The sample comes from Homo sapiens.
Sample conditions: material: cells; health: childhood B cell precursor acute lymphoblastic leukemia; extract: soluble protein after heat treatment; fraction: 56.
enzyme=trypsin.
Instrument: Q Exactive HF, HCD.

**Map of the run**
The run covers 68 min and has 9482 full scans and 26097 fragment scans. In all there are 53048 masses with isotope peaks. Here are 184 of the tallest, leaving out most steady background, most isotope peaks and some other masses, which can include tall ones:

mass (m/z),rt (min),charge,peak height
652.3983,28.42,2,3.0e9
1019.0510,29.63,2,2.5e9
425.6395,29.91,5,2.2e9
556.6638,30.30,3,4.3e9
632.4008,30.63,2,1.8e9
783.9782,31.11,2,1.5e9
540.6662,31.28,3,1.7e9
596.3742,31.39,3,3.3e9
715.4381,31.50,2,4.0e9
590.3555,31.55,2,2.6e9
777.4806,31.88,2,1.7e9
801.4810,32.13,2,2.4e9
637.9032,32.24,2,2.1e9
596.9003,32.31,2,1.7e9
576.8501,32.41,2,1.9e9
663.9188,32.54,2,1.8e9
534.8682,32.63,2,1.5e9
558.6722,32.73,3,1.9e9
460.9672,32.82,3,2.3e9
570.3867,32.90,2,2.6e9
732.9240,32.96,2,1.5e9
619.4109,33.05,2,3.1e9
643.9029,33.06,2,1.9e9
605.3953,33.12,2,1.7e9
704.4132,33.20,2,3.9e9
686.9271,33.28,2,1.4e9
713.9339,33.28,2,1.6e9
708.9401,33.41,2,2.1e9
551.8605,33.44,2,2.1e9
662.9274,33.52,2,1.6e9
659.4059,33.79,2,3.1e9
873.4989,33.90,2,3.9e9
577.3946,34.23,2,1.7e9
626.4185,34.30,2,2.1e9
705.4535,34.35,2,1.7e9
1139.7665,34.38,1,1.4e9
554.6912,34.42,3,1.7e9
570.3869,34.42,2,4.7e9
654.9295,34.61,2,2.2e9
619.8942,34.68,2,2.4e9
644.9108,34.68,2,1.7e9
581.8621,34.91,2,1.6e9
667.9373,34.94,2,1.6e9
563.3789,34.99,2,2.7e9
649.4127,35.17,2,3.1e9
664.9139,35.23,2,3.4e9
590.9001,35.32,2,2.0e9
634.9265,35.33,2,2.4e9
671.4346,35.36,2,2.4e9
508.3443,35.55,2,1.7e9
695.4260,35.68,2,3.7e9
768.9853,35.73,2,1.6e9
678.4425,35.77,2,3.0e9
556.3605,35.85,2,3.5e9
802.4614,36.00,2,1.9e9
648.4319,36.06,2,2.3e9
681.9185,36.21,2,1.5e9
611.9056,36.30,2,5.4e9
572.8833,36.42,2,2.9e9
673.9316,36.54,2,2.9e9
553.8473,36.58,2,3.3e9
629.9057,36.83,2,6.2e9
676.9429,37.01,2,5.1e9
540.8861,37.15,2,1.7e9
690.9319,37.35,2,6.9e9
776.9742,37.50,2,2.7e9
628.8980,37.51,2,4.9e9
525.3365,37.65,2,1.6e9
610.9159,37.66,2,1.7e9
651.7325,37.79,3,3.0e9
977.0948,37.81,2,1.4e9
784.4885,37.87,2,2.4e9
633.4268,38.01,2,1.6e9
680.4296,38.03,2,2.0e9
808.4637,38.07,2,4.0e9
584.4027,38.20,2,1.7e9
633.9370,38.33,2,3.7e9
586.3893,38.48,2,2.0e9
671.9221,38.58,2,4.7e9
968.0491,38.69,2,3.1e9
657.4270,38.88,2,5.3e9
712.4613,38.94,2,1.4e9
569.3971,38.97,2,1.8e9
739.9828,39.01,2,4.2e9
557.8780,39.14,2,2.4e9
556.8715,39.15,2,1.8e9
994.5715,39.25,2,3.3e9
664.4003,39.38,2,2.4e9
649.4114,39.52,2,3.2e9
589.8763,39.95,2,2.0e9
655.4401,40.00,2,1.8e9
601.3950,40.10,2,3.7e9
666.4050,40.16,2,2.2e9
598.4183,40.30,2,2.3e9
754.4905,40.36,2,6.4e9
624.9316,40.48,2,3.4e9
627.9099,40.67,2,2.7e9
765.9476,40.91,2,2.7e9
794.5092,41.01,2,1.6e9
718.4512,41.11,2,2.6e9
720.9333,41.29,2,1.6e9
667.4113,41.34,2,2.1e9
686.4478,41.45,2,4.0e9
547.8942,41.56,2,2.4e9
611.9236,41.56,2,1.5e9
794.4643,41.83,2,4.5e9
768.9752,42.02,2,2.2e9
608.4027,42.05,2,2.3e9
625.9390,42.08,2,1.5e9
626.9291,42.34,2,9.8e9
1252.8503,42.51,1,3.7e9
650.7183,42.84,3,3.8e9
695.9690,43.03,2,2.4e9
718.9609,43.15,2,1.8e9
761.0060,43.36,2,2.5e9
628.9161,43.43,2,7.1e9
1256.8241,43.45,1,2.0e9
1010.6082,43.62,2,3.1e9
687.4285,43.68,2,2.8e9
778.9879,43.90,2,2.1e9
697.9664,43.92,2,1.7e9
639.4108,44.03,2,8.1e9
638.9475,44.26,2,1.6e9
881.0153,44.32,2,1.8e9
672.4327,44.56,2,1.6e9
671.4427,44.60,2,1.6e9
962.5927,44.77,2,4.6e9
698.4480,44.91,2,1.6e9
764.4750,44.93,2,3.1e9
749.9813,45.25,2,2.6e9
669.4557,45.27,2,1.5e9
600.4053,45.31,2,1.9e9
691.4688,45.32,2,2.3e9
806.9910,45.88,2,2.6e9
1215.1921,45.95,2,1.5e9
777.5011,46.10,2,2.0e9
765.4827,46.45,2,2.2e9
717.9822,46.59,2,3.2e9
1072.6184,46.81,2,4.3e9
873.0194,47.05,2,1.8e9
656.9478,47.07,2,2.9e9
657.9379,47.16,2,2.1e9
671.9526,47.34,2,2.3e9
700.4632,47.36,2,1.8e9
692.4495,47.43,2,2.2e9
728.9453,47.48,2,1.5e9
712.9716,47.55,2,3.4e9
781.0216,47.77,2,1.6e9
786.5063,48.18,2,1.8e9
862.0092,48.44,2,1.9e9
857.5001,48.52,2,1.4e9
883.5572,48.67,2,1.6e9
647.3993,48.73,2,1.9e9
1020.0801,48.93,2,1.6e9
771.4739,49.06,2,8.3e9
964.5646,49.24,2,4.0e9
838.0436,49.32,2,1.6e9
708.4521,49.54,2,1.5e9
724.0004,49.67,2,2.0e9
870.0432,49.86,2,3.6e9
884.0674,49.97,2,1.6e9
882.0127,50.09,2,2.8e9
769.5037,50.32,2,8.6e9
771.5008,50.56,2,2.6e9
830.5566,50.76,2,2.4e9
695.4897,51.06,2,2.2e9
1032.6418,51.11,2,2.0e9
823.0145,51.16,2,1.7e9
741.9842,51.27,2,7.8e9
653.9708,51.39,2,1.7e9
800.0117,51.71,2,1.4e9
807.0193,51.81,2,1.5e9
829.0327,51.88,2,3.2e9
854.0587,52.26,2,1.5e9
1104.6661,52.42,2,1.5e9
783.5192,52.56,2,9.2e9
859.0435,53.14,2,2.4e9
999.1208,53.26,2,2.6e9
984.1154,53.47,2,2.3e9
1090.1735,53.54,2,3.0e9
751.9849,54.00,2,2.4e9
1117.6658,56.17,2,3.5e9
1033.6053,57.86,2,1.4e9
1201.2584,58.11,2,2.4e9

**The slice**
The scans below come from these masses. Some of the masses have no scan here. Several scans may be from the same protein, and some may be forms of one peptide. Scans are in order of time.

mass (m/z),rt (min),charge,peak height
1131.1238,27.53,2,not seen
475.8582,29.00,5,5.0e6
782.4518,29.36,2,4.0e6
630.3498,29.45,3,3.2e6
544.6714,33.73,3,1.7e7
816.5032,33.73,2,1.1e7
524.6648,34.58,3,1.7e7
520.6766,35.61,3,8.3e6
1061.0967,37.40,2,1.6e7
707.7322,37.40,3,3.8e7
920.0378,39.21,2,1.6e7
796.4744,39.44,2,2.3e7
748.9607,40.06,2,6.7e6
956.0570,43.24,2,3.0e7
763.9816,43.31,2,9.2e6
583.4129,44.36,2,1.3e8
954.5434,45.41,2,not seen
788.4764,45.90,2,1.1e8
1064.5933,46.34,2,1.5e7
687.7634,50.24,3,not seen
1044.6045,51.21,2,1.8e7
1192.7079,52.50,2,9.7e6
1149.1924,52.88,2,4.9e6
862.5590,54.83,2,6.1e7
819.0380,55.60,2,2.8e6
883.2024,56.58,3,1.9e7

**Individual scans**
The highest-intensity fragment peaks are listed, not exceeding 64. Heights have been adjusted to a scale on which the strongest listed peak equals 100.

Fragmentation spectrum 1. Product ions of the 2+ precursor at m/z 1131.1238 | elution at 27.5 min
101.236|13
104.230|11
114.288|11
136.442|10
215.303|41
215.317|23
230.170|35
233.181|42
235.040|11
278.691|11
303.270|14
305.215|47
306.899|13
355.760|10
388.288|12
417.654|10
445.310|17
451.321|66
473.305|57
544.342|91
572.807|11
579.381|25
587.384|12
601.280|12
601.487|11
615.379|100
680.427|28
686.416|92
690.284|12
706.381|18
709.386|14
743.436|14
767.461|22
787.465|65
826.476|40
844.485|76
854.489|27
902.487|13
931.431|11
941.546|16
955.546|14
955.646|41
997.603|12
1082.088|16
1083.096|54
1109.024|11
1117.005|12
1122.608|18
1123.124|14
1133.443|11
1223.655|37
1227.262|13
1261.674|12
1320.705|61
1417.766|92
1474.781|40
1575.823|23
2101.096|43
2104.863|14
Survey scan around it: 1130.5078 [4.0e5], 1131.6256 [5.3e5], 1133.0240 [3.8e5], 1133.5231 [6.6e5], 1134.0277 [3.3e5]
Peak identities: y1 +K(+304.21) (451.32) | y2 +Q (579.38) | y3 +T (680.43) | y4 +S (767.46) | y5 +S (854.49) | y6 +T (955.55) | y9 +PGN (1223.66) | y10 +P (1320.71) | y11 +P (1417.77) | y11++ (709.39) | y12 +G (1474.78) | y13 +T (1575.82) | b2 +(+304.21)-PA (473.31) | b3 +A (544.34) | b4 +A (615.38) | b5 +A (686.42) | b6 +T (787.47) | b7 +G (844.49) | b8 +P (941.55) | b7-H2O (826.48) | a2 (445.31) | a4 (587.38) | prec-NH3++ (1122.61) | cleaved tag (305.22)
Peptide matches:
1. (+304.21)-PAAAATGPPPGNTSSTQK(+304.21) - 0.99

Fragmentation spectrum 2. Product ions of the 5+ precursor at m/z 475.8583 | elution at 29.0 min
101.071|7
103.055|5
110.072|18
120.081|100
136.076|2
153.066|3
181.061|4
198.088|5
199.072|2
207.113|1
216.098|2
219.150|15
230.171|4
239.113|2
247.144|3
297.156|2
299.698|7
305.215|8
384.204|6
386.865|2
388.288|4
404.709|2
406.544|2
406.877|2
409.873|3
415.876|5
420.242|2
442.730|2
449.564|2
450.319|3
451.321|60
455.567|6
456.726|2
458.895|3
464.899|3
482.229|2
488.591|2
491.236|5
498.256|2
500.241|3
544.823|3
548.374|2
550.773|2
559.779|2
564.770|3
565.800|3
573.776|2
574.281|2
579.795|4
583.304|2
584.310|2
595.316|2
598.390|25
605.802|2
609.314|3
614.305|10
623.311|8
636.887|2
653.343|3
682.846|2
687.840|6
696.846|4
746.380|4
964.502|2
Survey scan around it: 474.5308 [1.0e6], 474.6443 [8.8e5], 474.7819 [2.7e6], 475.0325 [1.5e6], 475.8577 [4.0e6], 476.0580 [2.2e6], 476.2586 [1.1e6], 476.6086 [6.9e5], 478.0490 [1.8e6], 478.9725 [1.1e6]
Peak identities: y1 +K(+304.21) (451.32) | y2 +F (598.39) | y2++ (299.70) | b2 +FV (247.14) | b3 +H (384.20) | b7++ (404.71) | b9 +GV (964.50) | b11++ +GH (579.80) | b11+++ (386.87) | b12++ +S (623.31) | b12+++ (415.88) | b13++ +F (696.85) | b13+++ (464.90) | b14++ +V (746.38) | b6-H2O (653.34) | b12-H2O++ (614.31) | b13-H2O++ (687.84) | a2 (219.15) | internal QS-H2O (198.09) | internal QS (216.10) | internal HT (239.11) | imm(Q) (101.07) | imm(H) (110.07) | imm(F) (120.08) | cleaved tag (305.22)
Peptide matches:
1. FVHTSVHGVGHSFVQSAFK(+304.21) - 0.99

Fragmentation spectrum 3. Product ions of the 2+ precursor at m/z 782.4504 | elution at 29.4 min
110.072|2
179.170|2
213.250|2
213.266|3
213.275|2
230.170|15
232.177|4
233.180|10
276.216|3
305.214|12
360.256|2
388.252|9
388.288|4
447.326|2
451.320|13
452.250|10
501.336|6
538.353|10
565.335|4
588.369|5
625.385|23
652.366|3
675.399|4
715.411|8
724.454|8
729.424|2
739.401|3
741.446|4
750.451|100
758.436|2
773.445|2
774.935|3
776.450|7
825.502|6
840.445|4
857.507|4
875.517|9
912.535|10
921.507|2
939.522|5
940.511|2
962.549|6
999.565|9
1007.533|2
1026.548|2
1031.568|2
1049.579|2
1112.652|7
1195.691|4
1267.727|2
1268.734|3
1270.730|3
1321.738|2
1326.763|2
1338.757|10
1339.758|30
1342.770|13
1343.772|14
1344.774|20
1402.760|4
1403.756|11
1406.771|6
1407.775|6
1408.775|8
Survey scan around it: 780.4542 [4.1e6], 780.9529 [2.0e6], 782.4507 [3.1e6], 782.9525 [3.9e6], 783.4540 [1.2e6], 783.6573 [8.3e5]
Peak identities: y1 +K(+304.21) (451.32) | y2 +S (538.35) | y3 +S (625.39) | y4 +V (724.45) | y5 +T (825.50) | y6 +S (912.54) | y7 +S (999.57) | y8 +L (1112.65) | b1 +(+304.21)-M(+15.99) (452.25) | b2 +L (565.34) | b3 +S (652.37) | b4 +S (739.40) | b5 +T (840.45) | b6 +V (939.52) | b7 +S (1026.55) | b2-CH4SO (501.34) | b3-CH4SO (588.37) | b4-CH4SO (675.40) | b5-CH4SO (776.45) | b6-CH4SO (875.52) | b6-H2O (921.51) | b7-CH4SO (962.55) | b8-CH4SO (1049.58) | prec-CH4SO++ (750.45) | prec-H2O++ (773.45) | cleaved tag (305.21)
Peptide matches:
1. (+304.21)-M(+15.99)LSSTVSSK(+304.21) - 0.99

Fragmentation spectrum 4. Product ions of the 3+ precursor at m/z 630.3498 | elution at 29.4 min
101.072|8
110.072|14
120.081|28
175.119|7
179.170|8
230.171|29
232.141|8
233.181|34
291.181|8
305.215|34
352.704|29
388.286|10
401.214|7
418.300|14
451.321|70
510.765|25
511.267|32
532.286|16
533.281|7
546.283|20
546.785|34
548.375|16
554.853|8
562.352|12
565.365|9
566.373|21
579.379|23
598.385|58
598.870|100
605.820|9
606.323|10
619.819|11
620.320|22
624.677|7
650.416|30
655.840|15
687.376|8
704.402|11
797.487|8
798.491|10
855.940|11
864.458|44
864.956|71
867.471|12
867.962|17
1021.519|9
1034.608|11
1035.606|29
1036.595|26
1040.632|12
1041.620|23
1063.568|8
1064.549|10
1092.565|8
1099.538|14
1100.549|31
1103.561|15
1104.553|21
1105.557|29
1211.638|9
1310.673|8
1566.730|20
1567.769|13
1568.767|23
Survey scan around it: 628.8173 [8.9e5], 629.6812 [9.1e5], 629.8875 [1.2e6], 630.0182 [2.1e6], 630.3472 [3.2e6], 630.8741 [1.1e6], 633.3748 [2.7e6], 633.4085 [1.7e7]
Peak identities: y1 +K(+304.21) (451.32) | y2 +Q (579.38) | y3 +A (650.42) | y4 +F (797.49) | b3 +(+304.21)-RQD (704.40) | b3++ (352.70) | b6 +MAN(+0.98) (1021.52) | b6++ (511.27) | b7 +A (1092.57) | b7++ (546.79) | b8++ +F (620.32) | b9 +A (1310.67) | b9++ (655.84) | y2-NH3 (562.35) | b3-NH3 (687.38) | prec-NH3+++ (624.68) | imm(Q) (101.07) | imm(F) (120.08) | cleaved tag (305.22)
Peptide matches:
1. (+304.21)-RQDMAN(+0.98)AFAQK(+304.21) - 0.85

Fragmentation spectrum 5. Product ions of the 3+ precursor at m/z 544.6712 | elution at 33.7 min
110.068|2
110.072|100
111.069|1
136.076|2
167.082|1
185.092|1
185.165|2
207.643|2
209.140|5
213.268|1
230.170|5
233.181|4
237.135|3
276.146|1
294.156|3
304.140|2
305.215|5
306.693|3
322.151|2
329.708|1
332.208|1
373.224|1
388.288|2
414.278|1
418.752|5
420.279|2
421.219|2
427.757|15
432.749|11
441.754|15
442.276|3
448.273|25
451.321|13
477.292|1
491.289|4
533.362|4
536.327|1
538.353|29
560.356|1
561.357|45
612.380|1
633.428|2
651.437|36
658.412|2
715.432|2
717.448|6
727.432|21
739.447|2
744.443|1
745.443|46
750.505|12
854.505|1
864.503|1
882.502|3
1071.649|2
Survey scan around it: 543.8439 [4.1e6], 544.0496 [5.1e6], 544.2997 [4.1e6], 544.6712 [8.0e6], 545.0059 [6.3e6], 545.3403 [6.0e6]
Peak identities: y1 +K(+304.21) (451.32) | y2 +S (538.35) | y3 +L (651.44) | y4 +V (750.51) | y7 +PSH (1071.65) | y7++ (536.33) | b1 +(+304.21)-E(+14.02) (448.27) | b2 +I (561.36) | b3 +P (658.41) | b4 +S (745.44) | b5 +H (882.50) | b5++ (441.75) | b6++ +V (491.29) | y3-H2O (633.43) | b4-H2O (727.43) | b5-H2O++ (432.75) | a1 (420.28) | a2 (533.36) | a4 (717.45) | a5 (854.51) | internal PS-H2O (167.08) | internal PS (185.09) | internal HV-CO (209.14) | internal HV (237.14) | internal PSH-H2O (304.14) | internal PSH (322.15) | internal PSHV (421.22) | imm(H) (110.07) | cleaved tag (305.22)
Peptide matches:
1. (+304.21)-E(+14.02)IPSHVLSK(+304.21) - 0.90

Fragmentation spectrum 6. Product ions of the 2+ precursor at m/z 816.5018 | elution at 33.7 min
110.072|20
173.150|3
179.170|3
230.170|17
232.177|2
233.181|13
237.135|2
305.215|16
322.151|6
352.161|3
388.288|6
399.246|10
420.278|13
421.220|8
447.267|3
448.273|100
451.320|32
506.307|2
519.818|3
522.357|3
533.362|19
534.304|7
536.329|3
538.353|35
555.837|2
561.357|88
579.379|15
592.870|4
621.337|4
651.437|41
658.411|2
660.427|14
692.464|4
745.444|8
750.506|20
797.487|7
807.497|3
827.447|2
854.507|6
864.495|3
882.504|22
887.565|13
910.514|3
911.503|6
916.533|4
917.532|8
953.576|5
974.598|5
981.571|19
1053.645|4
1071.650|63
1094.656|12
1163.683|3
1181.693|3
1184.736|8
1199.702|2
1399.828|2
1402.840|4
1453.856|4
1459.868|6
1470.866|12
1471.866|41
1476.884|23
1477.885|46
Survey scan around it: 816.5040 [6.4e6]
Same neutral mass as scan 5, at another charge and at about the same time. Shared peaks include that scan's b4, b5, y1, y2, y3, y4, y7 and y7++.
Peak identities: y1 +K(+304.21) (451.32) | y2 +S (538.35) | y3 +L (651.44) | y4 +V (750.51) | y5 +H (887.57) | y6 +S (974.60) | y7 +P (1071.65) | y7++ (536.33) | y8 +I (1184.74) | y8++ (592.87) | b1 +(+304.21)-E(+14.02) (448.27) | b2 +I (561.36) | b3 +P (658.41) | b4 +S (745.44) | b5 +H (882.50) | b6 +V (981.57) | b7 +L (1094.66) | b8 +S (1181.69) | y7-H2O (1053.65) | b5-H2O (864.50) | b8-H2O (1163.68) | a1 (420.28) | a2 (533.36) | a5 (854.51) | a6 (953.58) | prec-H2O++ (807.50) | internal HV (237.14) | internal PSH (322.15) | internal PSHV (421.22) | internal PSHVL (534.30) | internal PSHVLS (621.34) | imm(H) (110.07) | cleaved tag (305.22)
Peptide matches:
1. (+304.21)-E(+14.02)IPSHVLSK(+304.21) - 0.90

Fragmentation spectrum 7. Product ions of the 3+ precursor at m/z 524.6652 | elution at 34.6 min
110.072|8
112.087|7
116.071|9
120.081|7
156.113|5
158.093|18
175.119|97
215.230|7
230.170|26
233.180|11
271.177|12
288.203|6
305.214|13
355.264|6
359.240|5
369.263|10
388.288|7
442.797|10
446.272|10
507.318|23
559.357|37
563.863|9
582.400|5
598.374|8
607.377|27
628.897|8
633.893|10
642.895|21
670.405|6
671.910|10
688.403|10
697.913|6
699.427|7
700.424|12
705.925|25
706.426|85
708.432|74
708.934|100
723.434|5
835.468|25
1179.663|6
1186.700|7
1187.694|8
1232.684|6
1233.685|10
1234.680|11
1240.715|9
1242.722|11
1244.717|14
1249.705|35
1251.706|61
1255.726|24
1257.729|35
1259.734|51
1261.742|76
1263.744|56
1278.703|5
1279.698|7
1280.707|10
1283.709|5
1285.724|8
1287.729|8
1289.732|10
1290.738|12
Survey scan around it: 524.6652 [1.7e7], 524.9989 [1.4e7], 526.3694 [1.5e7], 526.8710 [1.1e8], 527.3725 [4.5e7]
Peak identities: y1 +R (175.12) | y2 +I (288.20) | y3 +A (359.24) | y4 +S (446.27) | y5 +I (559.36) | y6 +E (688.40) | y7 +F (835.47) | b1++ +(+304.21)-K(+304.21) (369.26) | b2++ +F (442.80) | b3++ +E (507.32) | b4++ +I (563.86) | b5++ +S (607.38) | b6++ +A (642.90) | y1-NH3 (158.09) | y2-NH3 (271.18) | b5-H2O++ (598.37) | b6-H2O++ (633.89) | imm(R-NH3) (112.09) | imm(F) (120.08) | cleaved tag (305.21)
Peptide matches:
1. (+304.21)-K(+304.21)FEISAIR - 0.99

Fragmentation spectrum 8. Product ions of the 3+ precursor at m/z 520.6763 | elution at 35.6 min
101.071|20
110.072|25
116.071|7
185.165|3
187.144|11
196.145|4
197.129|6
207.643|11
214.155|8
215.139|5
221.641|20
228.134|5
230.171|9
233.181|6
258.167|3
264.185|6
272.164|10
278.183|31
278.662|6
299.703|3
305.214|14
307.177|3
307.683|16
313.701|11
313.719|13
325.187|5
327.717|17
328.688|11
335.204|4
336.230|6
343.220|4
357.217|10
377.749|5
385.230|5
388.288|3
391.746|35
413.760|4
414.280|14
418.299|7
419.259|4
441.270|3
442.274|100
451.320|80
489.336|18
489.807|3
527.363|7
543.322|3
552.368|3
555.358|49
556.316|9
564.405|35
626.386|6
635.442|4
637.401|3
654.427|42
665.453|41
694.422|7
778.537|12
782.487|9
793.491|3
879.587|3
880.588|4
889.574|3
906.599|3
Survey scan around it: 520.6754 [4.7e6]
Peak identities: y1 +K(+304.21) (451.32) | y2 +I (564.41) | y3 +T (665.45) | y4 +I (778.54) | y5 +Q (906.60) | b1 +(+304.21)-H (442.27) | b1++ (221.64) | b2 +L (555.36) | b2++ (278.18) | b3 +V (654.43) | b3++ (327.72) | b4 +Q (782.49) | b4++ (391.75) | y5-NH3 (889.57) | b6-H2O++ (489.81) | a1 (414.28) | a2 (527.36) | internal IT-CO (187.14) | internal IT-H2O (197.13) | internal IT (215.14) | internal VQ (228.13) | imm(Q) (101.07) | imm(H) (110.07) | cleaved tag (305.21)
Peptide matches:
1. (+304.21)-HLVQITIK(+304.21) - 0.99

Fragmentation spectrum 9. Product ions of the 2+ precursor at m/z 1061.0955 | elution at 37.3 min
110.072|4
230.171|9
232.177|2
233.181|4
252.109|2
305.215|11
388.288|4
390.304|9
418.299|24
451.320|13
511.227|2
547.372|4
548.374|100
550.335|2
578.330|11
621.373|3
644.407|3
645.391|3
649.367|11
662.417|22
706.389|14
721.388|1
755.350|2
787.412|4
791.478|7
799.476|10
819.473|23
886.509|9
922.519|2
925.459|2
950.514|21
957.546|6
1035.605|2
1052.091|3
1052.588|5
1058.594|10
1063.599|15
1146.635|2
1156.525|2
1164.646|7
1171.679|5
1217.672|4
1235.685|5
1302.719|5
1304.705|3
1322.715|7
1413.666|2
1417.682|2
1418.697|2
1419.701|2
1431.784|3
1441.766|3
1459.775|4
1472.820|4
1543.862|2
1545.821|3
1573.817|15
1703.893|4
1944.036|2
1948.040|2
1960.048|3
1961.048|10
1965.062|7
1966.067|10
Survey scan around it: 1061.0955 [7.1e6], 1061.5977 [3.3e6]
Peak identities: y1 +K(+304.21) (451.32) | y2 +P (548.37) | y3 +N (662.42) | y4 +H (799.48) | y5 +S (886.51) | y6 +A (957.55) | y7 +T (1058.59) | y8 +I (1171.68) | y9 +M (1302.72) | y11 +GI (1472.82) | y12 +A (1543.86) | y13 +C(+57.02) (1703.89) | b1 +(+304.21)-L (418.30) | b2 +C(+57.02) (578.33) | b3 +A (649.37) | b4 +G (706.39) | b5 +I (819.47) | b6 +M (950.51) | b7 +I (1063.60) | b8 +T (1164.65) | b9 +A (1235.69) | b10 +S (1322.72) | b11 +H (1459.78) | b12 +N (1573.82) | b12++ (787.41) | y3-H2O (644.41) | y3-NH3 (645.39) | b8-H2O (1146.64) | b9-H2O (1217.67) | b10-H2O (1304.71) | b11-H2O (1441.77) | b11-H2O++ (721.39) | a1 (390.30) | a2 (550.34) | a3 (621.37) | a5 (791.48) | a6 (922.52) | a7 (1035.61) | a11 (1431.78) | a12 (1545.82) | prec-H2O++ (1052.09) | prec-NH3++ (1052.59) | internal HN (252.11) | imm(H) (110.07) | cleaved tag (305.22)
Peptide matches:
1. (+304.21)-LC(+57.02)AGIMITASHNPK(+304.21) - 0.99

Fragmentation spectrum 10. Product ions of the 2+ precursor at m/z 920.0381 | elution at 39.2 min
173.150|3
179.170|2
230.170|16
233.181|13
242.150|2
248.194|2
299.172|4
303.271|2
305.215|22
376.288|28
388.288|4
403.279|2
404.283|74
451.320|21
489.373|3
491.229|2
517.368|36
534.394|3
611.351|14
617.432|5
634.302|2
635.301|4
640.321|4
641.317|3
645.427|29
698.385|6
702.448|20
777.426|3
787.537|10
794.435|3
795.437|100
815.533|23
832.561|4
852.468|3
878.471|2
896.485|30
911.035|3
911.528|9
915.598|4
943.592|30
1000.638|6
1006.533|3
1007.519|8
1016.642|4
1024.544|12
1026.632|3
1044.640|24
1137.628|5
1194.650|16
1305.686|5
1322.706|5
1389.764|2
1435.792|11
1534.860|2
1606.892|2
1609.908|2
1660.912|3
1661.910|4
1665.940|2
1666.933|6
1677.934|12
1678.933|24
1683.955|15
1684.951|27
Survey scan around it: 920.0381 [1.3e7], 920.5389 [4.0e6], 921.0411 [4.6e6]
Peak identities: y1 +K(+304.21) (451.32) | y2 +C(+57.02) (611.35) | y3 +S (698.39) | y4 +P (795.44) | y5 +T (896.49) | y6 +Q (1024.54) | y7 +L (1137.63) | y8 +G (1194.65) | y9 +Q (1322.71) | y10 +L (1435.79) | b1 +(+304.21)-V (404.28) | b2 +L (517.37) | b3 +Q (645.43) | b4 +G (702.45) | b5 +L (815.53) | b6 +Q (943.59) | b7 +T (1044.64) | y4-H2O (777.43) | y5-H2O (878.47) | y6-H2O (1006.53) | y6-NH3 (1007.52) | y9-NH3 (1305.69) | b7-H2O (1026.63) | a1 (376.29) | a2 (489.37) | a3 (617.43) | a5 (787.54) | a6 (915.60) | a7 (1016.64) | prec-H2O++ (911.04) | prec-NH3++ (911.53) | internal LQ (242.15) | internal LQG (299.17) | cleaved tag (305.22)
Peptide matches:
1. (+304.21)-VLQGLQTPSC(+57.02)K(+304.21) - 0.99

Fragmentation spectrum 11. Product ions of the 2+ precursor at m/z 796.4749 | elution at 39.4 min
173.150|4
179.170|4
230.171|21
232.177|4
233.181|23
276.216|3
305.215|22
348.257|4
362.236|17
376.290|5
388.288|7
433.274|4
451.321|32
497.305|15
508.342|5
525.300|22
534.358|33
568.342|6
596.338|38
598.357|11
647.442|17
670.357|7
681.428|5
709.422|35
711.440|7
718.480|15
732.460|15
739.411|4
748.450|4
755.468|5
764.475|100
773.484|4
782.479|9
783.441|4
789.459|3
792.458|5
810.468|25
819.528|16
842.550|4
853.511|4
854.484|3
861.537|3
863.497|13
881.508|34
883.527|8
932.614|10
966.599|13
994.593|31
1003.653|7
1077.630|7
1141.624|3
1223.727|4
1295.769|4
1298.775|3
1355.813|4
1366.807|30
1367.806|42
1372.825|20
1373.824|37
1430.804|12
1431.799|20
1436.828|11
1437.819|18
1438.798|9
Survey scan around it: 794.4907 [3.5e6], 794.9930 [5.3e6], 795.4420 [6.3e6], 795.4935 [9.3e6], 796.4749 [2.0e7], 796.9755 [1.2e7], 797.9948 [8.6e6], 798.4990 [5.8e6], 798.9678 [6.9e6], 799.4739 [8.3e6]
Peak identities: y1 +K(+304.21) (451.32) | y2 +M(+15.99) (598.36) | y3 +I (711.44) | y4 +A (782.48) | y5 +T (883.53) | b1 +(+304.21)-G (362.24) | b2 +Y (525.30) | b3 +A (596.34) | b4 +L (709.42) | b5 +T (810.47) | b6 +A (881.51) | b7 +I (994.59) | b8 +M(+15.99) (1141.62) | y2-CH4SO (534.36) | y3-CH4SO (647.44) | y4-CH4SO (718.48) | y5-CH4SO (819.53) | y6-CH4SO (932.61) | y7-CH4SO (1003.65) | b5-H2O (792.46) | b6-H2O (863.50) | b8-CH4SO (1077.63) | a2 (497.31) | a3 (568.34) | a4 (681.43) | a6 (853.51) | a7 (966.60) | prec-CH4SO++ (764.48) | cleaved tag (305.22)
Peptide matches:
1. (+304.21)-GYALTAIM(+15.99)K(+304.21) - 0.85
2. (+304.21)-GYALTALM(+15.99)K(+304.21) - 0.15

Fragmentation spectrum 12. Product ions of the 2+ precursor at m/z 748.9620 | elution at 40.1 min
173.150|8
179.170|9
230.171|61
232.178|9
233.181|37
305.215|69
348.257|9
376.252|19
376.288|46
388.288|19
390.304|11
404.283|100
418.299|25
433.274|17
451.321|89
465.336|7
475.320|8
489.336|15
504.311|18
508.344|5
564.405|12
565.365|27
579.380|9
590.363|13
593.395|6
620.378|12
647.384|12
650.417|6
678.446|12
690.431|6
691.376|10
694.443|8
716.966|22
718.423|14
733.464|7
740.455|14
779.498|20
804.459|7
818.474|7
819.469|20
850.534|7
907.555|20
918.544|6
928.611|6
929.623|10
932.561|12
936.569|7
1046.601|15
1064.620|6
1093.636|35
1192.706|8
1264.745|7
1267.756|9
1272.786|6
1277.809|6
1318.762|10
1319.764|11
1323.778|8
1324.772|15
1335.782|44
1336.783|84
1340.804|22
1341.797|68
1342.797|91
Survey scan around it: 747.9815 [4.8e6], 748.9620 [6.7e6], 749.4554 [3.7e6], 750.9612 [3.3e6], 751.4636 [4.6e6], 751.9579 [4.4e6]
Peak identities: y1 +K(+304.21) (451.32) | y2 +Q (579.38) | y3 +A (650.42) | b1 +(+304.21)-L (418.30) | b2 +A (489.34) | b3 +M (620.38) | b4 +L (733.46) | b6 +NA (918.54) | b7 +Q (1046.60) | a1 (390.30) | cleaved tag (305.22)
Peptide matches:
1. (+304.21)-LAMLNAQK(+304.21) - 0.99

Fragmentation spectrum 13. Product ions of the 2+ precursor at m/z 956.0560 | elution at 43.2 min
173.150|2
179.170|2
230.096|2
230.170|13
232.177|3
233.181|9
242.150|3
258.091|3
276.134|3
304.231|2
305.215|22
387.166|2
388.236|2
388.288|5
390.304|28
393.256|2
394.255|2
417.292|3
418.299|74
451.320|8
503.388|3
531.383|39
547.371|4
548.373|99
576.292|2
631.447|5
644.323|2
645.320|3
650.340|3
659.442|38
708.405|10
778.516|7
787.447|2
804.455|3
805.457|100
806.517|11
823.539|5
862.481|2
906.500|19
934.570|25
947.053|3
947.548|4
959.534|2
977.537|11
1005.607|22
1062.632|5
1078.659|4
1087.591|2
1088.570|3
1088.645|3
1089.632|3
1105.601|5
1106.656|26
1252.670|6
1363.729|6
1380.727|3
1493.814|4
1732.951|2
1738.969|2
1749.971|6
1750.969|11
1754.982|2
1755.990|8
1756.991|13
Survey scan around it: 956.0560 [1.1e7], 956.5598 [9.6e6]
Peak identities: y1 +K(+304.21) (451.32) | y2 +P (548.37) | y3 +C(+57.02) (708.41) | y4 +P (805.46) | y5 +T (906.50) | y6 +A (977.54) | y7 +Q (1105.60) | y8 +F (1252.67) | y9 +Q (1380.73) | y10 +I (1493.81) | b1 +(+304.21)-I (418.30) | b2 +I (531.38) | b3 +Q (659.44) | b4 +F (806.52) | b5 +Q (934.57) | b6 +A (1005.61) | b7 +T (1106.66) | b9 +PC(+57.02) (1363.73) | y4-H2O (787.45) | y6-H2O (959.53) | y7-H2O (1087.59) | y7-NH3 (1088.57) | b7-H2O (1088.65) | b7-NH3 (1089.63) | a1 (390.30) | a2 (503.39) | a3 (631.45) | a4 (778.52) | a7 (1078.66) | prec-H2O++ (947.05) | prec-NH3++ (947.55) | internal PC(+57.02)-CO (230.10) | internal IQ (242.15) | internal PC(+57.02) (258.09) | internal QF (276.13) | cleaved tag (305.22)
Peptide matches:
1. (+304.21)-IIQFQATPC(+57.02)PK(+304.21) - 0.99

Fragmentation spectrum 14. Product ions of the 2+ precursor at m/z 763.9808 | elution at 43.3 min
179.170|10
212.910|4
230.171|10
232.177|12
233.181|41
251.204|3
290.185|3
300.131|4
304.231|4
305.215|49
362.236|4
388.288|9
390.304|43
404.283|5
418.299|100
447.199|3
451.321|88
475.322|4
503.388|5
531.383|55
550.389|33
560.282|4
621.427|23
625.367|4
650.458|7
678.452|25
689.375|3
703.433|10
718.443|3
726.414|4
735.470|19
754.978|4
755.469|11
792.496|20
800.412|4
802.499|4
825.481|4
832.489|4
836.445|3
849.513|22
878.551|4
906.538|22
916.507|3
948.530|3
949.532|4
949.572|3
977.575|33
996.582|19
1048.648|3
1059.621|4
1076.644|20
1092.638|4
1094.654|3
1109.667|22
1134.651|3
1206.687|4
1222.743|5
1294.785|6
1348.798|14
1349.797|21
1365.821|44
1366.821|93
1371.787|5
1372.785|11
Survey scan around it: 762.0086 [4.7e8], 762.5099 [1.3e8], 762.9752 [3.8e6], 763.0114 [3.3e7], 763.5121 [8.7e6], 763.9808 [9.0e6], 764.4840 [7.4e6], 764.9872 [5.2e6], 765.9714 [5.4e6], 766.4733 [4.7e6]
Peak identities: y1 +K(+304.21) (451.32) | y2 +V (550.39) | y3 +A (621.43) | y4 +N (735.47) | y5 +N (849.51) | y6 +F (996.58) | y7 +L (1109.67) | b1 +(+304.21)-I (418.30) | b2 +L (531.38) | b3 +F (678.45) | b4 +N (792.50) | b5 +N (906.54) | b6 +A (977.58) | b7 +V (1076.64) | y4-NH3 (718.44) | y5-NH3 (832.49) | y7-NH3 (1092.64) | b7-NH3 (1059.62) | a1 (390.30) | a2 (503.39) | a3 (650.46) | a7 (1048.65) | prec-H2O++ (754.98) | prec-NH3++ (755.47) | internal NNA (300.13) | internal FNNA (447.20) | cleaved tag (305.22)
Peptide matches:
1. (+304.21)-ILFNNAVK(+304.21) - 0.99

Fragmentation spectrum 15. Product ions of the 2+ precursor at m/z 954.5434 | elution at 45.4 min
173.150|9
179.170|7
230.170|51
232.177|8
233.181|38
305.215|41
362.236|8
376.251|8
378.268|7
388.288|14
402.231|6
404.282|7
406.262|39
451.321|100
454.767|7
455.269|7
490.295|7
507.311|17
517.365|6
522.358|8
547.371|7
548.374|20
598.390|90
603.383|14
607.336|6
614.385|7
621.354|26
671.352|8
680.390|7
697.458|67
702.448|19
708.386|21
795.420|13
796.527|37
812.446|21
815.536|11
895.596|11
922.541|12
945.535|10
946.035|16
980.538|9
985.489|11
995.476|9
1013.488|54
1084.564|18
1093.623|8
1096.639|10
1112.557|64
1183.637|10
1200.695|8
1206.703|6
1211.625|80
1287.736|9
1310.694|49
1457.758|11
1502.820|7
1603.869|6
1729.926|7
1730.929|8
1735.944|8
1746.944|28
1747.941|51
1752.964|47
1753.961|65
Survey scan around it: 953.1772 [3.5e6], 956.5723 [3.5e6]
Peak identities: y1 +K(+304.21) (451.32) | y2 +F (598.39) | y3 +V (697.46) | y4 +V (796.53) | y5 +V (895.60) | y7 +SW(+31.99) (1200.70) | y8 +S (1287.74) | y10 +TN (1502.82) | b1 +(+304.21)-T (406.26) | b2 +T (507.31) | b3 +N (621.35) | b4 +S (708.39) | b5 +S (795.42) | b6 +W(+31.99) (1013.49) | b7 +V (1112.56) | b8 +V (1211.63) | b9 +V (1310.69) | b10 +F (1457.76) | y6-NH3 (1096.64) | b6-H2O (995.48) | a1 (378.27) | a4 (680.39) | a6 (985.49) | a7 (1084.56) | a8 (1183.64) | prec-H2O++ (945.54) | prec-NH3++ (946.04) | cleaved tag (305.22)
Peptide matches:
1. (+304.21)-TTNSSW(+31.99)VVVFK(+304.21) - 0.90

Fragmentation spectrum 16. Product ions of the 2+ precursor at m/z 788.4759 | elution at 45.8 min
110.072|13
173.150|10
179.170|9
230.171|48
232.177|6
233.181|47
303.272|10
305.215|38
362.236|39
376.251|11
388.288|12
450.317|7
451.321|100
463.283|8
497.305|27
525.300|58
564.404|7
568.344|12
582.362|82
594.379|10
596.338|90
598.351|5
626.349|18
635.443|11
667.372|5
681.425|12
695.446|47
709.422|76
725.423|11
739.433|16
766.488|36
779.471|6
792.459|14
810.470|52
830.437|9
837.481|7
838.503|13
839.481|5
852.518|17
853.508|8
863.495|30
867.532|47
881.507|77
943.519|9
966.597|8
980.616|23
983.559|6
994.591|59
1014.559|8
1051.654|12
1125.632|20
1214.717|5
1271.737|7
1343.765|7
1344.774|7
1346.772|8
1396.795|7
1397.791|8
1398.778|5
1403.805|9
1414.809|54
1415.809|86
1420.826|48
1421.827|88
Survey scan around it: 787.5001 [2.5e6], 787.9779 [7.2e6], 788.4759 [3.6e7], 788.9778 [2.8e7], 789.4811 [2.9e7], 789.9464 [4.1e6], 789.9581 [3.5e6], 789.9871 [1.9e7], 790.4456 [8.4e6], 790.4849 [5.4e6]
Relative to scan 11, the neutral mass is about 16.00 Da lighter. Shared peaks include that scan's b1, b2, b3, b4, b5, b6, b7 and y1. Moved by the same mass: that scan's b8 to 1125.63, y2 to 582.36, y3 to 695.45, y4 to 766.49, y5 to 867.53.
Peak identities: y1 +K(+304.21) (451.32) | y2 +M (582.36) | y3 +I (695.45) | y4 +A (766.49) | y5 +T (867.53) | y6 +L (980.62) | y7 +A (1051.65) | y8 +Y (1214.72) | b1 +(+304.21)-G (362.24) | b2 +Y (525.30) | b3 +A (596.34) | b4 +L (709.42) | b5 +T (810.47) | b6 +A (881.51) | b7 +I (994.59) | b8 +M (1125.63) | b5-H2O (792.46) | b6-H2O (863.50) | a2 (497.31) | a3 (568.34) | a4 (681.43) | a6 (853.51) | a7 (966.60) | prec-H2O++ (779.47) | cleaved tag (305.22)
Peptide matches:
1. (+304.21)-GYALTAIMK(+304.21) - 0.85
2. (+304.21)-GYALTALMK(+304.21) - 0.15

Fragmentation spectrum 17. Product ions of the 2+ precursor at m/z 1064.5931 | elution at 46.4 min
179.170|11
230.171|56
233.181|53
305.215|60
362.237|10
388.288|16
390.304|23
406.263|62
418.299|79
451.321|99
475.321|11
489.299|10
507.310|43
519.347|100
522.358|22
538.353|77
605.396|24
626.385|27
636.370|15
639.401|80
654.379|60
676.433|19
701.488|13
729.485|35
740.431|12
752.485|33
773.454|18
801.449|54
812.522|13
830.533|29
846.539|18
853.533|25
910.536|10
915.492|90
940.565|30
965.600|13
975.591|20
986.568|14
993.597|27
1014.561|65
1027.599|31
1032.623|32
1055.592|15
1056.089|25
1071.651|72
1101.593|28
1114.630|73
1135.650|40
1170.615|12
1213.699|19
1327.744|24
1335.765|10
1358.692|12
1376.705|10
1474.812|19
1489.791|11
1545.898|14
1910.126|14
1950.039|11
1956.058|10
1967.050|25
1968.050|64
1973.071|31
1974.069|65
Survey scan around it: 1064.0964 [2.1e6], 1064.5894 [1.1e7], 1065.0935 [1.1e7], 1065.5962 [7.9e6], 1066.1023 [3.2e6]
Peak identities: y1 +K(+304.21) (451.32) | y2 +S (538.35) | y3 +T (639.40) | y4 +L (752.49) | y5 +T (853.53) | y6 +S (940.57) | y7 +S (1027.60) | y8 +S (1114.63) | y9 +V (1213.70) | y10 +N (1327.74) | y11 +F (1474.81) | b1 +(+304.21)-T (406.26) | b2 +T (507.31) | b3 +F (654.38) | b4 +F (801.45) | b5 +N (915.49) | b6 +V (1014.56) | b7 +S (1101.59) | b10 +SST (1376.71) | b11 +L (1489.79) | b2-H2O (489.30) | b3-H2O (636.37) | b8-H2O (1170.62) | b10-H2O (1358.69) | a3 (626.39) | a4 (773.45) | a6 (986.57) | prec-H2O++ (1055.59) | prec-NH3++ (1056.09) | cleaved tag (305.22)
Peptide matches:
1. (+304.21)-TTFFNVSSSTLTSK(+304.21) - 0.99

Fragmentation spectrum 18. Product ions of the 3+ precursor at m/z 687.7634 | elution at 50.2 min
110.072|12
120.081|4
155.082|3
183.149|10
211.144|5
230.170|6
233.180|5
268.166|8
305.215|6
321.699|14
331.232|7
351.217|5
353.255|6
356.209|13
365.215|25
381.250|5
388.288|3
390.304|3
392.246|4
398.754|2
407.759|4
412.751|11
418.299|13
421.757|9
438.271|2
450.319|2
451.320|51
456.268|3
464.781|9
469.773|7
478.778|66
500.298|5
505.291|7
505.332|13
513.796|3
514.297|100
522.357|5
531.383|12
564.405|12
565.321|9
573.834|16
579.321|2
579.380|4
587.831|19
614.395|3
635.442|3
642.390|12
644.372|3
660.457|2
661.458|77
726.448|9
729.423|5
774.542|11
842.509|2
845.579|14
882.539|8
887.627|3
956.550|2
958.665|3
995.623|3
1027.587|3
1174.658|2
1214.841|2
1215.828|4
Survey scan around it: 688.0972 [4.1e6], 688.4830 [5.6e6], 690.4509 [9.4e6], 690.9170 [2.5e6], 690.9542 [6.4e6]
Peak identities: y1 +K(+304.21) (451.32) | y2 +I (564.41) | y3 +P (661.46) | y3++ (331.23) | y4 +L (774.54) | y5 +L (887.63) | b1 +(+304.21)-S (392.25) | b2 +L (505.33) | b3 +H (642.39) | b3++ (321.70) | b4 +S (729.42) | b4++ (365.22) | b5 +L (842.51) | b5++ (421.76) | b6 +N (956.55) | b6++ (478.78) | b7 +A (1027.59) | b7++ (514.30) | b8 +F (1174.66) | b8++ (587.83) | b9++ +L (644.37) | b4-H2O++ (356.21) | b5-H2O++ (412.75) | b6-H2O++ (469.77) | b7-H2O++ (505.29) | b8-NH3++ (579.32) | a3 (614.40) | internal LP-CO (183.15) | internal LP (211.14) | imm(H) (110.07) | imm(F) (120.08) | cleaved tag (305.22)
Peptide matches:
1. (+304.21)-SLHSLNAFLLPIK(+304.21) - 0.99

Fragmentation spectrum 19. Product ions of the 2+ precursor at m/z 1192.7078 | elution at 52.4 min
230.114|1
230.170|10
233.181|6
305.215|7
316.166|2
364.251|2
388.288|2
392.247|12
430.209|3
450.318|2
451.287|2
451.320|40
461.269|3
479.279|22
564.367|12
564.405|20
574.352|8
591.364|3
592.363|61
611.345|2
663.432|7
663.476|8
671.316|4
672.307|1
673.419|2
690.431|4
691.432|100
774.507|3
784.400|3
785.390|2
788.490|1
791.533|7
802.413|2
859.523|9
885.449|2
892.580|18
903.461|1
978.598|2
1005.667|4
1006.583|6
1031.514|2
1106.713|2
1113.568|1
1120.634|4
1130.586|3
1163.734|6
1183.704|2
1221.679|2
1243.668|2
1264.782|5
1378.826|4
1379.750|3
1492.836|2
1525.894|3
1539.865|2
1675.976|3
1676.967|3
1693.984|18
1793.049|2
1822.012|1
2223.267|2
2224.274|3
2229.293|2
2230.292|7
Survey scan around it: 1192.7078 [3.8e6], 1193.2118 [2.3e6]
Peak identities: y1 +K(+304.21) (451.32) | y2 +I (564.41) | y3 +V (663.48) | y4 +Q (791.53) | y5 +T (892.58) | y6 +I (1005.67) | y7 +T (1106.71) | y8 +G (1163.73) | y9 +T (1264.78) | y10 +N (1378.83) | y11 +F (1525.89) | y13 +PA (1693.98) | y14 +V (1793.05) | b1 +(+304.21)-S (392.25) | b2 +S (479.28) | b3 +I (592.36) | b4 +V (691.43) | b5 +P (788.49) | b6 +A (859.52) | b7 +F (1006.58) | b8 +N (1120.63) | b9 +T (1221.68) | b11 +GT (1379.75) | b12 +I (1492.84) | y4-NH3 (774.51) | y13-H2O (1675.98) | y13-NH3 (1676.97) | b2-H2O (461.27) | b3-H2O (574.35) | b4-H2O (673.42) | a1 (364.25) | a2 (451.29) | a3 (564.37) | a7 (978.60) | prec-H2O++ (1183.70) | internal TQ (230.11) | internal PAF (316.17) | internal PAFN (430.21) | cleaved tag (305.22)
Peptide matches:
1. (+304.21)-SSIVPAFNTGTITQVIK(+304.21) - 0.99

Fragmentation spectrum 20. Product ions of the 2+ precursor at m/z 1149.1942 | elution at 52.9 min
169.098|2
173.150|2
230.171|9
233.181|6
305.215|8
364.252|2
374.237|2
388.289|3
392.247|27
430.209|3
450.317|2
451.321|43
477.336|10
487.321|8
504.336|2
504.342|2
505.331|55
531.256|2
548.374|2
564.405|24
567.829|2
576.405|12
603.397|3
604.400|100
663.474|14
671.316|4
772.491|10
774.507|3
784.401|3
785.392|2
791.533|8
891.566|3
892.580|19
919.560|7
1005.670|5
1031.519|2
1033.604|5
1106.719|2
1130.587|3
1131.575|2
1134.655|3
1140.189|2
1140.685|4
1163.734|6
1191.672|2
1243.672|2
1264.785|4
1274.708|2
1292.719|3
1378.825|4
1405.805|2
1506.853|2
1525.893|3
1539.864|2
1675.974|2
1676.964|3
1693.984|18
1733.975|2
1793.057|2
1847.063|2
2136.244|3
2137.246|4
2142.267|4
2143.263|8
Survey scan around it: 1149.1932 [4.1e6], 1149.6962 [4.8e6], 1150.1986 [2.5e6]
Relative to scan 19, this peptide measures about 87.03 Da lighter. Shared peaks include that scan's y6, y7, y8, y9, y10, y11, y13 and y14. Moved by the same mass: scan 19's b3 to 505.33 (b2 here), b4 to 604.40 (b3 here), b6 to 772.49 (b5 here), b7 to 919.56 (b6 here), b8 to 1033.60 (b7 here).
Peak identities: y1 +K(+304.21) (451.32) | y2 +I (564.41) | y3 +V (663.47) | y4 +Q (791.53) | y5 +T (892.58) | y6 +I (1005.67) | y7 +T (1106.72) | y8 +G (1163.73) | y9 +T (1264.79) | y10 +N (1378.83) | y11 +F (1525.89) | y13 +PA (1693.98) | y14 +V (1793.06) | b1 +(+304.21)-S (392.25) | b2 +I (505.33) | b3 +V (604.40) | b5 +PA (772.49) | b6 +F (919.56) | b7 +N (1033.60) | b8 +T (1134.66) | b9 +G (1191.67) | b10 +T (1292.72) | b11 +I (1405.81) | b12 +T (1506.85) | b14 +QV (1733.98) | b15 +I (1847.06) | y4-NH3 (774.51) | y13-H2O (1675.97) | y13-NH3 (1676.96) | b2-H2O (487.32) | b10-H2O (1274.71) | a1 (364.25) | a2 (477.34) | a3 (576.41) | a6 (891.57) | prec-H2O++ (1140.19) | prec-NH3++ (1140.69) | internal PA (169.10) | internal PAFN (430.21) | internal PAFNT (531.26) | cleaved tag (305.22)
Peptide matches:
1. (+304.21)-SIVPAFNTGTITQVIK(+304.21) - 0.99

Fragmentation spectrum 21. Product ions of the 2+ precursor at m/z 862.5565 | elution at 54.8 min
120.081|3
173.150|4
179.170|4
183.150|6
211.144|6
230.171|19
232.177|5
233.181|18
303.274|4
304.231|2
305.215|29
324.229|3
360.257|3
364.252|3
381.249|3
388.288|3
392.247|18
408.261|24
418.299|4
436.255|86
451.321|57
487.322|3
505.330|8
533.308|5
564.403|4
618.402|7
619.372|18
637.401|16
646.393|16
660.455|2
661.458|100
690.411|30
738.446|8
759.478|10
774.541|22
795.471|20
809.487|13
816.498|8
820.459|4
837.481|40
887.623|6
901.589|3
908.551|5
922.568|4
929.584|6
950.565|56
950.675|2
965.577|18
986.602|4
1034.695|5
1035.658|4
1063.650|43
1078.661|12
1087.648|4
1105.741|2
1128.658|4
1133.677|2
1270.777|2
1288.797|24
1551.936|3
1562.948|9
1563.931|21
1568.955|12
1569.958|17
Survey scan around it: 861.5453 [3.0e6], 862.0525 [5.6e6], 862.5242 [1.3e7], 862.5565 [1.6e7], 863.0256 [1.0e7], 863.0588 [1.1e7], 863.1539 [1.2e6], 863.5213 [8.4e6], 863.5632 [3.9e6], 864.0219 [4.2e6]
Against scan 18, this peptide measures about 337.17 Da lighter. Recurring here: that scan's b1, b2, y1, y2, y3, y4 and y5. Shifted by that mass: scan 18's b6 to 619.37 (b3 here), b7 to 690.41 (b4 here), b8 to 837.48 (b5 here).
Peak identities: y1 +K(+304.21) (451.32) | y2 +I (564.40) | y3 +P (661.46) | y4 +L (774.54) | y5 +L (887.62) | y6 +F (1034.70) | y7 +A (1105.74) | b1 +(+304.21)-S (392.25) | b2 +L (505.33) | b3 +N (619.37) | b4 +A (690.41) | b5 +F (837.48) | b6 +L (950.57) | b7 +L (1063.65) | b2-H2O (487.32) | b5-NH3 (820.46) | a1 (364.25) | a5 (809.49) | a6 (922.57) | a7 (1035.66) | internal LP-CO (183.15) | internal LP (211.14) | internal LLP (324.23) | imm(F) (120.08) | cleaved tag (305.22)
Peptide matches:
1. (+304.21)-SLNAFLLPIK(+304.21) - 0.99

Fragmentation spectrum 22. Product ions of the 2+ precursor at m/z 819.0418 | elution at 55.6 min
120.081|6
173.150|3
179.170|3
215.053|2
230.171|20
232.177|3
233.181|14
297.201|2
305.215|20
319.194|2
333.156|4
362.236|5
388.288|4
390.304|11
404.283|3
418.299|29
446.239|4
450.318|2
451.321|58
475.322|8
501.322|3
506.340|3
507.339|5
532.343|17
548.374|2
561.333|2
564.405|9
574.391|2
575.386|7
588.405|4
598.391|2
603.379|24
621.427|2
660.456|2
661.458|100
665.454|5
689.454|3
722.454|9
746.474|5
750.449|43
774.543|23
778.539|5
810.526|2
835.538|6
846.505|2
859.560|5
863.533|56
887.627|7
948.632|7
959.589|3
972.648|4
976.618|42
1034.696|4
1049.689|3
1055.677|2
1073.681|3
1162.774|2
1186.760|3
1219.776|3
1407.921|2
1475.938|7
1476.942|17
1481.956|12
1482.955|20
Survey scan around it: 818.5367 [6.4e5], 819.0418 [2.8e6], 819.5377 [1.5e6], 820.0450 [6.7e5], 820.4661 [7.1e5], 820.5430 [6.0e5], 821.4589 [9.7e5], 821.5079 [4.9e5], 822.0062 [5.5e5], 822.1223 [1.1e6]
Relative to scan 21, the neutral mass is about 87.03 Da lighter. Recurring here: that scan's y1, y2, y3, y4, y5 and y6. Shifted by that mass: scan 21's b2 to 418.30 (b1 here), b3 to 532.34 (b2 here), b4 to 603.38 (b3 here), b5 to 750.45 (b4 here), b6 to 863.53 (b5 here).
Peak identities: y1 +K(+304.21) (451.32) | y2 +I (564.41) | y3 +P (661.46) | y4 +L (774.54) | y5 +L (887.63) | y6 +F (1034.70) | y8 +NA (1219.78) | b1 +(+304.21)-L (418.30) | b2 +N (532.34) | b3 +A (603.38) | b4 +F (750.45) | b5 +L (863.53) | b6 +L (976.62) | b8 +PI (1186.76) | b5-NH3 (846.51) | b6-NH3 (959.59) | a1 (390.30) | a3 (575.39) | a4 (722.45) | a5 (835.54) | prec-NH3++ (810.53) | internal NAF (333.16) | internal NAFL (446.24) | imm(F) (120.08) | cleaved tag (305.22)
Peptide matches:
1. (+304.21)-LNAFLLPIK(+304.21) - 0.90

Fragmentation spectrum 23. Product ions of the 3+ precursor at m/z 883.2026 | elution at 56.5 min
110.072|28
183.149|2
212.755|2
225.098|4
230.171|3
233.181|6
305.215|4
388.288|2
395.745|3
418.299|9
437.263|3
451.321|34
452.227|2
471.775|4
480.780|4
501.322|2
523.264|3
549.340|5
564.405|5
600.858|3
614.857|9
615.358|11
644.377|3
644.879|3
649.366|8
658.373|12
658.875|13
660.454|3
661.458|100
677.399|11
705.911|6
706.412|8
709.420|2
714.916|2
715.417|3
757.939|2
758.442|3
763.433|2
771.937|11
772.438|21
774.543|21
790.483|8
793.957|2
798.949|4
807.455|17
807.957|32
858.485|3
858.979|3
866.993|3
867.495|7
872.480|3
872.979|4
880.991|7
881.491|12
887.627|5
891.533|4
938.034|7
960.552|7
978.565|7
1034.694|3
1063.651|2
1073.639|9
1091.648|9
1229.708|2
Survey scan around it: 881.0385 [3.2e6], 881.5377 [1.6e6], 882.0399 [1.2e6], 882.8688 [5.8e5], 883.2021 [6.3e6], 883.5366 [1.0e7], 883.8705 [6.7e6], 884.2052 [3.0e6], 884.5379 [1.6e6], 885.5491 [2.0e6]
Compared with scan 18, this peptide measures about 586.32 Da heavier. The peaks in common include that scan's y1, y2, y3, y4 and y5. Shifted by that mass, divided by the ion's charge: that scan's b1 to 978.57 (b6 here), b2 to 1091.65 (b7 here), b3++ to 614.86 (b8++ here), b4++ to 658.37 (b9++ here), b5++ to 714.92 (b10++ here).
Peak identities: y1 +K(+304.21) (451.32) | y2 +I (564.41) | y3 +P (661.46) | y4 +L (774.54) | y5 +L (887.63) | y6 +F (1034.69) | b1 +(+304.21)-L (418.30) | b2 +M (549.34) | b3 +Q (677.40) | b4 +I (790.48) | b5 +T (891.53) | b6 +S (978.57) | b7 +L (1091.65) | b8++ +H (614.86) | b9++ +S (658.37) | b10++ +L (714.92) | b11++ +N (771.94) | b12++ +A (807.46) | b13++ +F (880.99) | b6-H2O (960.55) | b7-H2O (1073.64) | b9-H2O++ (649.37) | b10-H2O++ (705.91) | b12-NH3++ (798.95) | b13-NH3++ (872.48) | a7 (1063.65) | internal HS (225.10) | internal HSLN (452.23) | imm(H) (110.07) | cleaved tag (305.22) | b8++ M+1 (615.36) | b9++ M+1 (658.88) | b10-H2O++ M+1 (706.41) | b10++ M+1 (715.42) | b13-NH3++ M+1 (872.98) | b13++ M+1 (881.49)
Peptide matches:
1. (+304.21)-LMQITSLHSLNAFLLPIK(+304.21) - 0.99

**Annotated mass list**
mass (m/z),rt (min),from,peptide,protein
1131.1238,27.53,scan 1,(+304.21)-PAAAATGPPPGNTSSTQK(+304.21),ADNP
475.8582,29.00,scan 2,FVHTSVHGVGHSFVQSAFK(+304.21),PGM2
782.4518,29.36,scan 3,(+304.21)-M(+15.99)LSSTVSSK(+304.21),PGM2
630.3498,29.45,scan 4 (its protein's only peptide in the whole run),(+304.21)-RQDMAN(+0.98)AFAQK(+304.21),ELMO2 (rests on one peptide)
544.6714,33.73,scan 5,(+304.21)-E(+14.02)IPSHVLSK(+304.21),ELOC
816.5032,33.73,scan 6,(+304.21)-E(+14.02)IPSHVLSK(+304.21),ELOC
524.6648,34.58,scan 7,(+304.21)-K(+304.21)FEISAIR,PGM2
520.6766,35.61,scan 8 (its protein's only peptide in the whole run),(+304.21)-HLVQITIK(+304.21),MTIF3 (rests on one peptide)
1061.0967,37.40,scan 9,(+304.21)-LC(+57.02)AGIMITASHNPK(+304.21),PGM2
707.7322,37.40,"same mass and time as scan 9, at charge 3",(+304.21)-LC(+57.02)AGIMITASHNPK(+304.21),PGM2
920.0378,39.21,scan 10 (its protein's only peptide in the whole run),(+304.21)-VLQGLQTPSC(+57.02)K(+304.21),RNH1 (rests on one peptide)
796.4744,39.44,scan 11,(+304.21)-GYALTAIM(+15.99)K(+304.21),AP1G1 (or a close relative)
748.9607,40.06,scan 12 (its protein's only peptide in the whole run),(+304.21)-LAMLNAQK(+304.21),SPATA13 (rests on one peptide)
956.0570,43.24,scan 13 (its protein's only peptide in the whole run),(+304.21)-IIQFQATPC(+57.02)PK(+304.21),RBPJ (rests on one peptide)
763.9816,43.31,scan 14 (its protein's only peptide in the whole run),(+304.21)-ILFNNAVK(+304.21),ASNS (rests on one peptide)
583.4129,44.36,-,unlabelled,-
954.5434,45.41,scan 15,(+304.21)-TTNSSW(+31.99)VVVFK(+304.21),PICALM
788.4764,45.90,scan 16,(+304.21)-GYALTAIMK(+304.21),AP1G1 (or a close relative)
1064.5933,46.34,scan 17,(+304.21)-TTFFNVSSSTLTSK(+304.21),KATNA1 (or a close relative)
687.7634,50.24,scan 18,(+304.21)-SLHSLNAFLLPIK(+304.21),GMPS
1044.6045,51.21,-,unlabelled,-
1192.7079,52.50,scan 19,(+304.21)-SSIVPAFNTGTITQVIK(+304.21),AP1G1
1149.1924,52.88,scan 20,(+304.21)-SIVPAFNTGTITQVIK(+304.21),AP1G1
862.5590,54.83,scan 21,(+304.21)-SLNAFLLPIK(+304.21),GMPS
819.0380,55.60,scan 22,(+304.21)-LNAFLLPIK(+304.21),GMPS
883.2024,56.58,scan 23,(+304.21)-LMQITSLHSLNAFLLPIK(+304.21),GMPS

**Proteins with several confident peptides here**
- Scans 2, 3, 7 and 9: 4 peptides of Phosphopentomutase (PGM2, Q96G03). These scans cover residues 156-169, 250-268, 374-382 and 512-519 of its 612 residues.
- Scans 11, 16, 19 and 20: 3 peptides of AP-1 complex subunit gamma-1 (AP1G1, O43747). These scans cover residues 524-532 and 767-783 of its 822 residues. 1 of the peptides could also come from a close relative.
- Scans 18, 21, 22 and 23: 4 peptides of GMP synthase [glutamine-hydrolyzing] (GMPS, P49915). These scans cover residues 498-515 of its 693 residues.